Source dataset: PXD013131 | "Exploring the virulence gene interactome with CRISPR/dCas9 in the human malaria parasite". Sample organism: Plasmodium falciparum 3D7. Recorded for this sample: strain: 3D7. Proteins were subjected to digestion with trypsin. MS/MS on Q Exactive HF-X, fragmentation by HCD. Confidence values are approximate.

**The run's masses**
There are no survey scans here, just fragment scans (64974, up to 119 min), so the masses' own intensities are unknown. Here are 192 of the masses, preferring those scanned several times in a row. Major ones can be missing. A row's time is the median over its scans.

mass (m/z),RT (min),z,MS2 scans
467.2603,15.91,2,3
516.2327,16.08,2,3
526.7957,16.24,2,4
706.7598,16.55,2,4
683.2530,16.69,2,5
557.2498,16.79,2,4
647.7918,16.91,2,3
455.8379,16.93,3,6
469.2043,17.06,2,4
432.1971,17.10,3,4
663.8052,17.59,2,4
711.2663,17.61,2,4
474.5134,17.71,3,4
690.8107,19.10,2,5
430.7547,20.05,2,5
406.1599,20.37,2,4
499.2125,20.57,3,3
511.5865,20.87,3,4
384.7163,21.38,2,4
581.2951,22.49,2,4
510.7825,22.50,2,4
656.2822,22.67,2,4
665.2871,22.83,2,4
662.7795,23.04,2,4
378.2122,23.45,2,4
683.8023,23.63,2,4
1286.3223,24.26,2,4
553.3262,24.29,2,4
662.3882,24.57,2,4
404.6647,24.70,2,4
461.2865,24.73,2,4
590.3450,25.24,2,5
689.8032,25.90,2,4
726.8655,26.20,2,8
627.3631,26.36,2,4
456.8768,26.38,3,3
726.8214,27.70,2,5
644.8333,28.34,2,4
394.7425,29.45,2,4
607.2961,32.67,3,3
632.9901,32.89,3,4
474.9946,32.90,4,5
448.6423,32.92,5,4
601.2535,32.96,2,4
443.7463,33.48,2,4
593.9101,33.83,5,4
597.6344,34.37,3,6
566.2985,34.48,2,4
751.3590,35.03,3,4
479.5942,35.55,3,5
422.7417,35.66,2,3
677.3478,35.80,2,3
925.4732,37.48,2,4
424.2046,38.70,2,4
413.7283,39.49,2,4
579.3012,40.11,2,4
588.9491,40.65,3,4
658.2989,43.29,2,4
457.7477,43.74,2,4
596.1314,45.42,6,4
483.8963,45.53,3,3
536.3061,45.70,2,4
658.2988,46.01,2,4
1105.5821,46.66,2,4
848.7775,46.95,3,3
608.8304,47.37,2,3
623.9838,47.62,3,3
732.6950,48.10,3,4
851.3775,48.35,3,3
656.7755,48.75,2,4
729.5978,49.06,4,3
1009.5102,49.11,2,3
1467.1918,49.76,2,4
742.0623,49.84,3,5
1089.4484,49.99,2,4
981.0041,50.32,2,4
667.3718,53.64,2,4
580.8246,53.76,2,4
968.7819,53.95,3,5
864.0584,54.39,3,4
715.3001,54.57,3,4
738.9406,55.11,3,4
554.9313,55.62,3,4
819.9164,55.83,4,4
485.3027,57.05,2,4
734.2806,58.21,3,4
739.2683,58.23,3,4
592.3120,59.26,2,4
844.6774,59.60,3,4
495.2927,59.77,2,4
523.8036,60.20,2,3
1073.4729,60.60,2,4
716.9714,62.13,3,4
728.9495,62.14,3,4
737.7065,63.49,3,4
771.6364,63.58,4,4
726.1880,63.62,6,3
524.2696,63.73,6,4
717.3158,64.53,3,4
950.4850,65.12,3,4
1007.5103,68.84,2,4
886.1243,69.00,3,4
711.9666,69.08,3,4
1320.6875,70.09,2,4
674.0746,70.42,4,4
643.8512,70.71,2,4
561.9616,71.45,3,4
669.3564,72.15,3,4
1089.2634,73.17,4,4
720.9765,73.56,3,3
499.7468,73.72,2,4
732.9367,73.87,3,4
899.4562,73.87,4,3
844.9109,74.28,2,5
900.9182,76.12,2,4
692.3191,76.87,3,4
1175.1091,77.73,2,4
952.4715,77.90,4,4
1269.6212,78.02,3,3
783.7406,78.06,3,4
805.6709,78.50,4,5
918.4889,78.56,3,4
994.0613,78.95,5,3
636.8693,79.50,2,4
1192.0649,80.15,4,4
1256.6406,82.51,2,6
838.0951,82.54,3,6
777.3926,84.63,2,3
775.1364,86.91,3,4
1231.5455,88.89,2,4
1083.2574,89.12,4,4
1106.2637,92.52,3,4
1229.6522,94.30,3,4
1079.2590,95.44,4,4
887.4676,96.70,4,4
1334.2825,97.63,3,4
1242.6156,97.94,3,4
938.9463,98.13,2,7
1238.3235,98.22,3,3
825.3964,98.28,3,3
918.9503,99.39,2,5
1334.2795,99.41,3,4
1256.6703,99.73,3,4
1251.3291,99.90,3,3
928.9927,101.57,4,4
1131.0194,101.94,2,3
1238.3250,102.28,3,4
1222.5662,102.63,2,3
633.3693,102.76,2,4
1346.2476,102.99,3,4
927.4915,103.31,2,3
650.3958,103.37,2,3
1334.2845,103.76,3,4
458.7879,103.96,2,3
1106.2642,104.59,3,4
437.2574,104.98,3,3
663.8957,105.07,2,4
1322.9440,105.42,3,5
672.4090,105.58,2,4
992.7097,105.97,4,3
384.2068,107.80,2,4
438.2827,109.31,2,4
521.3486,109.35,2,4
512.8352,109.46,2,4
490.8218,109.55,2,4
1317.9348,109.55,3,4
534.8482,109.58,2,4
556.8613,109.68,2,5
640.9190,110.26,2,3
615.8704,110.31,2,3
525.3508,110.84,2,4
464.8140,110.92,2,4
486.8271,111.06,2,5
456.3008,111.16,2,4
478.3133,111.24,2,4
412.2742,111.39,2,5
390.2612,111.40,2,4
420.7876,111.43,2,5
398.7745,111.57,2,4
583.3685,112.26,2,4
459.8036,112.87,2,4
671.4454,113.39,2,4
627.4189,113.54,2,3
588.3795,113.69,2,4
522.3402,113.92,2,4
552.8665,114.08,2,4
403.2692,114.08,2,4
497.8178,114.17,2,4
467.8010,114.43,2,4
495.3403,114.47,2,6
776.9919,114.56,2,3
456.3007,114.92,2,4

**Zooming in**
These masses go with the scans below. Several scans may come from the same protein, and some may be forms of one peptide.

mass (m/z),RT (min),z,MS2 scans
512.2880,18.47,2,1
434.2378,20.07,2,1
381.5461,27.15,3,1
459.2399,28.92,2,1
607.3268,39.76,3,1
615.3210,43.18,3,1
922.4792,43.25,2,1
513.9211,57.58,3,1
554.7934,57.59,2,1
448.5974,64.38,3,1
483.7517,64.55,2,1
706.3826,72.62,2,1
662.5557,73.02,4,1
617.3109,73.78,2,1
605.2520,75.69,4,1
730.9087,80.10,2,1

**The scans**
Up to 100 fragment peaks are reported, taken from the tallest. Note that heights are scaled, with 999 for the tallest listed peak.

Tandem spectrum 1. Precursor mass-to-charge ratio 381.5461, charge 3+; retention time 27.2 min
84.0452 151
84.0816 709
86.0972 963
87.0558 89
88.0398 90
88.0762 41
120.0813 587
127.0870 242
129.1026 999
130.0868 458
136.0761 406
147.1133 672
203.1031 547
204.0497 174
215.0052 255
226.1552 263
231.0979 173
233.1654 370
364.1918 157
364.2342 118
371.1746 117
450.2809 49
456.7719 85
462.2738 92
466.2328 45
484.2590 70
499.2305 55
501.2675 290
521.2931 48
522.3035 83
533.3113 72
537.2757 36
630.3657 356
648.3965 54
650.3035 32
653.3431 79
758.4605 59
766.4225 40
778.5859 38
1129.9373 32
Annotated peaks: 147.1133 -> y1, 462.2738 -> y4, 533.3113 -> y5, 630.3657 -> y6, 758.4605 -> y7, 456.7719 -> y9++, 521.2931 -> y10++, 231.0979 -> b2, 129.1026 -> y1-H2O, 130.0868 -> y1-NH3, 203.1031 -> a2, 371.1746 -> int. PAAM, 484.2590 -> int. PAAMI, 84.0452 -> immonium E-H2O, 84.0816 -> immonium K-NH3, 86.0972 -> immonium L/I
Peptide: TEGPKPAAMIK, 99%
Protein: 60S ribosomal protein L21 (PF3D7_1426000, Q8ILK3)

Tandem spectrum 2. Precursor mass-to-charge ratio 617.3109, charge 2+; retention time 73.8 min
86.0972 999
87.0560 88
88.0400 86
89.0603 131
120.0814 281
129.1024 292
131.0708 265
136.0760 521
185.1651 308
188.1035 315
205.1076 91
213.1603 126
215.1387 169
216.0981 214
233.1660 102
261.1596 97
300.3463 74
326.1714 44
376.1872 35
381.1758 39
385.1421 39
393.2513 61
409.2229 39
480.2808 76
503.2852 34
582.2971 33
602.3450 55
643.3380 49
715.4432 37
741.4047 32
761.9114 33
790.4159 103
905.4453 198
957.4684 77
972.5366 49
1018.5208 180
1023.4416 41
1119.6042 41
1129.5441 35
Annotated peaks: 393.2513 -> y3, 480.2808 -> y4, 643.3380 -> y5, 790.4159 -> y6, 905.4453 -> y7, 1018.5208 -> y8, 216.0981 -> b2, 129.1024 -> y1-H2O, 87.0560 -> a1, 188.1035 -> a2, 215.1387 -> int. TL, 376.1872 -> int. LDF, 86.0972 -> immonium L/I, 88.0400 -> immonium D, 120.0814 -> immonium F, 136.0760 -> immonium Y
Peptide: NTLDFYSFVK, 99%
Protein: Plasmodium RESA N-terminal domain-containing protein (PF3D7_0832200.2, A0A146M1Y0)

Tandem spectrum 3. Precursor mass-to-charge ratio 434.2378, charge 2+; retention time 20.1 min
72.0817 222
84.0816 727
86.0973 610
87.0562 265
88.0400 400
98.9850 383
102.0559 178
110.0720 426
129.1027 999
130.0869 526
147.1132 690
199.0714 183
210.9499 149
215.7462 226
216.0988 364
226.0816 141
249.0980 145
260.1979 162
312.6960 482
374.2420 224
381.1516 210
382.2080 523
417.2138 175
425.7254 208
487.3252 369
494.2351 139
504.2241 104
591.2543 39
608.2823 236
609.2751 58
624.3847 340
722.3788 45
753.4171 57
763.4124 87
Annotated peaks: 147.1132 -> y1, 260.1979 -> y2, 374.2420 -> y3, 487.3252 -> y4, 624.3847 -> y5, 312.6960 -> y5++, 753.4171 -> y6, 381.1516 -> b3, 494.2351 -> b4, 608.2823 -> b5, 129.1027 -> y1-H2O, 130.0869 -> y1-NH3, 226.0816 -> b2-H2O, 591.2543 -> b5-NH3, 87.0562 -> a1, 216.0988 -> a2, 425.7254 -> prec-NH3++, 84.0816 -> immonium K-NH3, 86.0973 -> immonium L/I, 102.0559 -> immonium E, 110.0720 -> immonium H
Peptide: NEHINIK, 99%
Protein: 60S ribosomal protein L21 (PF3D7_1426000, Q8ILK3)

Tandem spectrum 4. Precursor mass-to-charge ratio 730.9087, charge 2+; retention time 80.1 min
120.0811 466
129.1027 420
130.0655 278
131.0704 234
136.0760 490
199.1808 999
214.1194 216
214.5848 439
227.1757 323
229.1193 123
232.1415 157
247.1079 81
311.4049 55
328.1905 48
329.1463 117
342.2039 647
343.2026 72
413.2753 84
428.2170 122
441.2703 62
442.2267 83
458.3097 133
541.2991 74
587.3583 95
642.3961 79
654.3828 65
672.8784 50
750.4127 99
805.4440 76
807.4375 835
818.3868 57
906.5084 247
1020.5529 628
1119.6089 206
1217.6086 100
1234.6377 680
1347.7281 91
Annotated peaks: 232.1415 -> y2, 458.3097 -> y4, 587.3583 -> y5, 750.4127 -> y6, 807.4375 -> y7, 906.5084 -> y8, 1020.5529 -> y9, 1119.6089 -> y10, 1234.6377 -> y11, 1347.7281 -> y12, 227.1757 -> b2, 342.2039 -> b3, 441.2703 -> b4, 654.3828 -> b6, 1217.6086 -> y11-NH3, 199.1808 -> a2, 413.2753 -> a4, 214.1194 -> int. VN, 229.1193 -> int. ID, 329.1463 -> int. DVN, 428.2170 -> int. DVNV, 136.0760 -> immonium Y
Peptide: IIDVNVGYELLGR, 99%
Protein: ATP synthase subunit alpha (PF3D7_0217100, O96252)

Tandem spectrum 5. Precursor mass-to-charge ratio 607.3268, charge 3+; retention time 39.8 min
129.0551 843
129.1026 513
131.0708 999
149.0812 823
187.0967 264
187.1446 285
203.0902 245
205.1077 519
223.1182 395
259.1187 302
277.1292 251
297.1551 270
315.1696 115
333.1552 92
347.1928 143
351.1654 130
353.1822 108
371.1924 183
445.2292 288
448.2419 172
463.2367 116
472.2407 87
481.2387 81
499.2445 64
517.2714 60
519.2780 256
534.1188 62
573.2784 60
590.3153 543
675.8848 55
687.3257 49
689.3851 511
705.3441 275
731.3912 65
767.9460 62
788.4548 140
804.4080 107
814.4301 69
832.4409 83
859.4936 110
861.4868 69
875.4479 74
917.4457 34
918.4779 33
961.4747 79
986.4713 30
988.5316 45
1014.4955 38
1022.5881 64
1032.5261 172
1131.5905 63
Annotated peaks: 347.1928 -> y3, 448.2419 -> y4, 519.2780 -> y5, 590.3153 -> y6, 689.3851 -> y7, 788.4548 -> y8, 859.4936 -> y9, 988.5316 -> y10, 731.3912 -> b7, 832.4409 -> b8, 961.4747 -> b9, 481.2387 -> b9++, 1032.5261 -> b10, 1131.5905 -> b11, 129.1026 -> y1-H2O, 814.4301 -> b8-H2O, 472.2407 -> b9-H2O++, 1014.4955 -> b10-H2O, 187.1446 -> a2
Peptide: TLKGETTTEAVVAATAEK, 75%

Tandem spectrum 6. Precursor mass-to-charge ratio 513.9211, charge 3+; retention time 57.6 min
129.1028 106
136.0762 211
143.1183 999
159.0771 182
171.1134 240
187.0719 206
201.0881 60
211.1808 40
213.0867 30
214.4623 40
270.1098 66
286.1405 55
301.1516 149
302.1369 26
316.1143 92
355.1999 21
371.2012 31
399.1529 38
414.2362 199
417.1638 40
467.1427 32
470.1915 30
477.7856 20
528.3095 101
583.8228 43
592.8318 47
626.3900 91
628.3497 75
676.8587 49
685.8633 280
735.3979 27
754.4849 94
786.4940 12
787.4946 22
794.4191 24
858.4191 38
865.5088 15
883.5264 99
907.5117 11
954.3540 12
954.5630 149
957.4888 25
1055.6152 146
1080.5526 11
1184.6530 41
Annotated peaks: 371.2012 -> y3, 794.4191 -> y6, 907.5117 -> y7, 201.0881 -> b2, 129.1028 -> y1-H2O, 136.0762 -> immonium Y
Peptide: EAYPGDIFYIHSK, 90%
Protein: ATP synthase subunit alpha (PF3D7_0217100, O96252)

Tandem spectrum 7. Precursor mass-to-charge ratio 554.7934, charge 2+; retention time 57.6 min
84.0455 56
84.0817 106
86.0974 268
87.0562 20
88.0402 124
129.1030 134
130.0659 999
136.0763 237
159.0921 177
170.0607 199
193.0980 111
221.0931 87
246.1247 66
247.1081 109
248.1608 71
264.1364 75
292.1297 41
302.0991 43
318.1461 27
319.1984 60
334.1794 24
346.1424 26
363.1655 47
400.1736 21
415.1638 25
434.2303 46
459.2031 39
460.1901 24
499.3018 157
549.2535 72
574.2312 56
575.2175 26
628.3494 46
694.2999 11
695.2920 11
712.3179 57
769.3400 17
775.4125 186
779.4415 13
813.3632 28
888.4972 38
Annotated peaks: 499.3018 -> y4, 628.3494 -> y5, 775.4125 -> y6, 888.4972 -> y7, 221.0931 -> b2, 334.1794 -> b3, 193.0980 -> a2, 84.0455 -> immonium E-H2O, 86.0974 -> immonium L/I, 87.0562 -> immonium N, 136.0763 -> immonium Y
Peptide: GYIFEPNIR, 75%
Protein: Protein kinase, putative (PF3D7_0321400, C0H482), if the peptide is right

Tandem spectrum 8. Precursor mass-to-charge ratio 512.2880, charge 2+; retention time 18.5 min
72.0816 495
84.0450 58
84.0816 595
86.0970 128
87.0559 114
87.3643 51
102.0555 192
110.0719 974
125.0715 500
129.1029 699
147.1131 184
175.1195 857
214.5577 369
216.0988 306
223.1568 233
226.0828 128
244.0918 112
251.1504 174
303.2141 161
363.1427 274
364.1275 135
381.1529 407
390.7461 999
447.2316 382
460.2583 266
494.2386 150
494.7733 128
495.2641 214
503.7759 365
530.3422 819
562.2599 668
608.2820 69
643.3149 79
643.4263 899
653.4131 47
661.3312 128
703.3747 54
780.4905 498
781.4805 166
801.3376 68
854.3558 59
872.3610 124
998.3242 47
Relative to scan 3, this peptide measures about 156.10 Da heavier. The peaks in common include scan 3's b3, b4 and b5. Moved by the same mass, divided by the ion's charge: scan 3's y1 to 303.2141 (y2 here), y3 to 530.3422 (y4 here), y4 to 643.4263 (y5 here), y5 to 780.4905 (y6 here), y5++ to 390.7461 (y6++ here).
Annotated peaks: 175.1195 -> y1, 303.2141 -> y2, 530.3422 -> y4, 643.4263 -> y5, 780.4905 -> y6, 390.7461 -> y6++, 244.0918 -> b2, 381.1529 -> b3, 494.2386 -> b4, 608.2820 -> b5, 226.0828 -> b2-H2O, 363.1427 -> b3-H2O, 364.1275 -> b3-NH3, 87.0559 -> a1, 216.0988 -> a2, 503.7759 -> prec-NH3++, 223.1568 -> int. HI-CO, 251.1504 -> int. HI, 84.0450 -> immonium E-H2O, 84.0816 -> immonium K-NH3, 86.0970 -> immonium L/I, 102.0555 -> immonium E, 110.0719 -> immonium H
Peptide: NEHINIKR, 99%
Protein: 60S ribosomal protein L21 (PF3D7_1426000, Q8ILK3)

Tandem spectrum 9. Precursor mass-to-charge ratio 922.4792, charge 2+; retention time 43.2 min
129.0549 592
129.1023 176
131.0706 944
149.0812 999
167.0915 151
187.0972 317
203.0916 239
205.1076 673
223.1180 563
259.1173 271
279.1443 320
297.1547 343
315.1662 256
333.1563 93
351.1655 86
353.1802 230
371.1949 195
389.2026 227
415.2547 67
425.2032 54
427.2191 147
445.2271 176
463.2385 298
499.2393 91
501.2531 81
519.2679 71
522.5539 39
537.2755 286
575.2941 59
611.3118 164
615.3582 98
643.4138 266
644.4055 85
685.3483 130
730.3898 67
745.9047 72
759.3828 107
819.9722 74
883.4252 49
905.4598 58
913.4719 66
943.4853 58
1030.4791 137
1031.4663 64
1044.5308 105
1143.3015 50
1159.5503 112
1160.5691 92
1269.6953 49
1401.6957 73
Annotated peaks: 615.3582 -> y5, 730.3898 -> y6, 943.4853 -> y8, 1044.5308 -> y9, 1159.5503 -> y10, 1401.6957 -> y12, 371.1949 -> y3-NH3, 463.2385 -> y8-H2O++, 499.2393 -> b9-H2O++, 913.4719 -> prec-H2O++
Peptide: ITDINKDTNVDLNNVR, 90%
Protein: T-complex protein 1 subunit delta (PF3D7_1357800, C0H5I7)

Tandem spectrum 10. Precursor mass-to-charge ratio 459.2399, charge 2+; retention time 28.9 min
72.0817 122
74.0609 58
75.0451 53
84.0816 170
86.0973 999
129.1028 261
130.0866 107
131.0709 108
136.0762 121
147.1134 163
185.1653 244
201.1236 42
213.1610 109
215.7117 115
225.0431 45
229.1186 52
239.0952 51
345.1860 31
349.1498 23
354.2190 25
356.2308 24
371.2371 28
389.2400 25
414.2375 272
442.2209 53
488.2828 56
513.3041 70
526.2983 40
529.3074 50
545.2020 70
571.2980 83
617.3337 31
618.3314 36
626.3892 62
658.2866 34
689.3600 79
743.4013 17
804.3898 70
Annotated peaks: 147.1134 -> y1, 389.2400 -> y3, 526.2983 -> y4, 689.3600 -> y5, 345.1860 -> y5++, 804.3898 -> y6, 229.1186 -> b2, 658.2866 -> b5, 129.1028 -> y1-H2O, 130.0866 -> y1-NH3, 201.1236 -> a2, 545.2020 -> int. DYHE, 84.0816 -> immonium K-NH3, 86.0973 -> immonium L/I, 136.0762 -> immonium Y
Peptide: IDYHELK, 99%
Protein: Centrin-3 (PF3D7_1027700.2, A0A143ZXT2)

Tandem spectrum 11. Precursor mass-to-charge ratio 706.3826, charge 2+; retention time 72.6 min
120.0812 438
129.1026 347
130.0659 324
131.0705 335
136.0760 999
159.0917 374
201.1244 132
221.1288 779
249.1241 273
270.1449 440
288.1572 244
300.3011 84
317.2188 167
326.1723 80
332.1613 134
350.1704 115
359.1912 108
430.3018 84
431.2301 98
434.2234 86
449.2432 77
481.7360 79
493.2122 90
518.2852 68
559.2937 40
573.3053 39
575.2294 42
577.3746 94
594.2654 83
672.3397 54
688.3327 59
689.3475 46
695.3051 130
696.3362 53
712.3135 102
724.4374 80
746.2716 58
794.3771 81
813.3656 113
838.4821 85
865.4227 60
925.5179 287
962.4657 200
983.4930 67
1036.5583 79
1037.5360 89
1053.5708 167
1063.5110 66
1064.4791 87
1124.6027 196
Annotated peaks: 317.2188 -> y3, 430.3018 -> y4, 577.3746 -> y5, 724.4374 -> y6, 838.4821 -> y7, 925.5179 -> y8, 1053.5708 -> y9, 1124.6027 -> y10, 288.1572 -> b3, 359.1912 -> b4, 688.3327 -> b7, 129.1026 -> y1-H2O, 1036.5583 -> y9-NH3, 518.2852 -> y9-H2O++, 270.1449 -> b3-H2O, 120.0812 -> immonium F
Peptide: SSLAQSNFFLGLK, 99%
Protein: Uncharacterized protein (PF3D7_1138700, Q8IHX8)

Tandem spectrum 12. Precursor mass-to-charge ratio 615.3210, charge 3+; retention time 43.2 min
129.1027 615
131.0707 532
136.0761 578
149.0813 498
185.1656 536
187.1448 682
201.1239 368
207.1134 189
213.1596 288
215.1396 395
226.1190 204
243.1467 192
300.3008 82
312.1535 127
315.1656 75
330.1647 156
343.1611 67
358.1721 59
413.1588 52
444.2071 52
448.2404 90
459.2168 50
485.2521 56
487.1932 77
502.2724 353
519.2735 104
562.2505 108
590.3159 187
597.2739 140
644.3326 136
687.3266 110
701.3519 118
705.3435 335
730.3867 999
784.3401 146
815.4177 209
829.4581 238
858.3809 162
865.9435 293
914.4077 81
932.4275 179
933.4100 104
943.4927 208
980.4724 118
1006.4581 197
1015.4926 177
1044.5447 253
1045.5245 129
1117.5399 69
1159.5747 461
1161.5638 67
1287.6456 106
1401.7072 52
The same neutral mass as scan 9, in a different charge state and at about the same time. Recurring here: that scan's y6, y8, y9, y10 and y12.
Annotated peaks: 502.2724 -> y4, 730.3867 -> y6, 829.4581 -> y7, 943.4927 -> y8, 1044.5447 -> y9, 1159.5747 -> y10, 1287.6456 -> y11, 644.3326 -> y11++, 1401.7072 -> y12, 701.3519 -> y12++, 815.4177 -> y14++, 865.9435 -> y15++, 215.1396 -> b2, 330.1647 -> b3, 1015.4926 -> b9, 485.2521 -> y4-NH3, 312.1535 -> b3-H2O, 187.1448 -> a2, 243.1467 -> int. NK, 315.1656 -> int. TNV, 343.1611 -> int. DIN, 358.1721 -> int. NKD, 444.2071 -> int. TDIN, 459.2168 -> int. NKDT
Peptide: ITDINKDTNVDLNNVR, 99%
Protein: T-complex protein 1 subunit delta (PF3D7_1357800, C0H5I7)

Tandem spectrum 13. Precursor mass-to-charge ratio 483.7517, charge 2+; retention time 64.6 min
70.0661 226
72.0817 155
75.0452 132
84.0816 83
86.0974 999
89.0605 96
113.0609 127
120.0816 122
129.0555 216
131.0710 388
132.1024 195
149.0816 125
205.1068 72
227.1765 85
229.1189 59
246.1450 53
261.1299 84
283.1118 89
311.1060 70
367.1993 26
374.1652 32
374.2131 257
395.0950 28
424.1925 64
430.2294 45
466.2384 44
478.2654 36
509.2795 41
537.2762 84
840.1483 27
Annotated peaks: 132.1024 -> y1, 246.1450 -> y2, 430.2294 -> y4, 227.1765 -> b2, 374.2131 -> b3, 537.2762 -> b4, 229.1189 -> y2-NH3, 509.2795 -> a4, 261.1299 -> int. LM(+15.99), 283.1118 -> int. M(+15.99)Y-CO, 311.1060 -> int. M(+15.99)Y, 424.1925 -> int. LM(+15.99)Y, 70.0661 -> immonium P, 86.0974 -> immonium L/I
Peptide: ILM(+15.99)YPSNI, 99%
Protein: 60S ribosomal protein L35ae, putative (PF3D7_1142600, Q8IHT9)

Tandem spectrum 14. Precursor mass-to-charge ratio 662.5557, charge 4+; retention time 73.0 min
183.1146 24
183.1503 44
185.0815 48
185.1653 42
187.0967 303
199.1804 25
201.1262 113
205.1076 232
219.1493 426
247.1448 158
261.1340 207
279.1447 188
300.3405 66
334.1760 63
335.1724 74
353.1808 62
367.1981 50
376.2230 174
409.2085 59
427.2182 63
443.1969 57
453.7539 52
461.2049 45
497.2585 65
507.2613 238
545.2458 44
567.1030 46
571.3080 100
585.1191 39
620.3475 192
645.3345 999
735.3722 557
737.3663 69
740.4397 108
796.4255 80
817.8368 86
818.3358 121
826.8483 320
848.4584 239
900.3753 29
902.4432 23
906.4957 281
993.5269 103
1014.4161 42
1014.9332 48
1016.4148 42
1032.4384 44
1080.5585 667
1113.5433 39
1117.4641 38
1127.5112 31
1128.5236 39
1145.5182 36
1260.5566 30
Annotated peaks: 376.2230 -> y3, 507.2613 -> y4, 620.3475 -> y5, 735.3722 -> y6, 848.4584 -> y7, 1032.4384 -> b9, 1145.5182 -> b10, 1260.5566 -> b11, 826.8483 -> b14++, 900.3753 -> b15++, 1127.5112 -> b10-H2O, 817.8368 -> b14-H2O++, 818.3358 -> b14-NH3++, 461.2049 -> int. DIMT, 1128.5236 -> b10-H2O M+1
Peptide: EYDKTNSGHIDYNDFLDIMTQK, 90%
Protein: Centrin-3 (PF3D7_1027700.2, A0A143ZXT2)

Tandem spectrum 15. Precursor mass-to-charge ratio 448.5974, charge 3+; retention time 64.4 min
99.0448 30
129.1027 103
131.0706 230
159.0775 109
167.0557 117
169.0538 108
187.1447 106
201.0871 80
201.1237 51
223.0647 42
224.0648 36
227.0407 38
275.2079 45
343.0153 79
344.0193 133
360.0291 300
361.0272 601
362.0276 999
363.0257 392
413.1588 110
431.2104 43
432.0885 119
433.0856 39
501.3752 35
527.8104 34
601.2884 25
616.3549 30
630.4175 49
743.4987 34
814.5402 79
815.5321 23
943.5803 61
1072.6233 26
Annotated peaks: 275.2079 -> y2, 501.3752 -> y4, 630.4175 -> y5, 743.4987 -> y6, 814.5402 -> y7, 943.5803 -> y8, 1072.6233 -> y9, 201.1237 -> b2, 601.2884 -> b6, 129.1027 -> y1-H2O, 527.8104 -> y9-H2O++
Peptide: LSAEEALEILKK, 90%
Protein: DNA-directed RNA polymerase subunit (PF3D7_0318200, O77375)

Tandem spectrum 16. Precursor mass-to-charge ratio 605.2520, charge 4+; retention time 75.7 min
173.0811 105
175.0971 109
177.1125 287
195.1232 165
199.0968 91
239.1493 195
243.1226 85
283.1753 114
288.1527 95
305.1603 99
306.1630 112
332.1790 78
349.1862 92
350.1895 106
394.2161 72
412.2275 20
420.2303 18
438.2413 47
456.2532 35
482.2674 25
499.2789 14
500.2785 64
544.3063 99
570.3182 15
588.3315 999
Annotated peaks: no ion series assigned
Peptide: unidentified

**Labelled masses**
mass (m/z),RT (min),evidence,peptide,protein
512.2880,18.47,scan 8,NEHINIKR,60S ribosomal protein L21 (Q8ILK3)
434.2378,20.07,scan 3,NEHINIK,60S ribosomal protein L21 (Q8ILK3)
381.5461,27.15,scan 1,TEGPKPAAMIK,60S ribosomal protein L21 (Q8ILK3)
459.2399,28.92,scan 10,IDYHELK,Centrin-3 (A0A143ZXT2)
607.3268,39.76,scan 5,TLKGETTTEAVVAATAEK (uncertain),-
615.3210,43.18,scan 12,ITDINKDTNVDLNNVR,T-complex protein 1 subunit delta (C0H5I7)
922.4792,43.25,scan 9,ITDINKDTNVDLNNVR,T-complex protein 1 subunit delta (C0H5I7)
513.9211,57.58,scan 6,EAYPGDIFYIHSK,ATP synthase subunit alpha (O96252)
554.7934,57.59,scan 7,GYIFEPNIR (uncertain),"Protein kinase, putative (C0H482), if the peptide is right"
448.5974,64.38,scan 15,LSAEEALEILKK,DNA-directed RNA polymerase subunit (O77375)
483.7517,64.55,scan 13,ILM(+15.99)YPSNI,"60S ribosomal protein L35ae, putative (Q8IHT9)"
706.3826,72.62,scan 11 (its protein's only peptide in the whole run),SSLAQSNFFLGLK,Uncharacterized protein (Q8IHX8) (rests on one peptide)
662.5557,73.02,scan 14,EYDKTNSGHIDYNDFLDIMTQK,Centrin-3 (A0A143ZXT2)
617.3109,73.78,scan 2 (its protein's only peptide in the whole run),NTLDFYSFVK,Plasmodium RESA N-terminal domain-containing protein (A0A146M1Y0) (rests on one peptide)
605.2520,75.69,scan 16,unknown,-
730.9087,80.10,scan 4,IIDVNVGYELLGR,ATP synthase subunit alpha (O96252)

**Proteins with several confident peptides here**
- Scans 1, 3 and 8: 3 peptides of 60S ribosomal protein L21 (PF3D7_1426000, Q8ILK3). These scans cover residues 124-131 and 133-143 of its 161 residues.
- Scans 4 and 6: 2 peptides of ATP synthase subunit alpha (PF3D7_0217100, O96252). These scans cover residues 133-145 and 332-344 of its 551 residues.
- Scans 10 and 14: 2 peptides of Centrin-3 (PF3D7_1027700.2, A0A143ZXT2). These scans cover residues 55-61 and 82-103 of its 179 residues.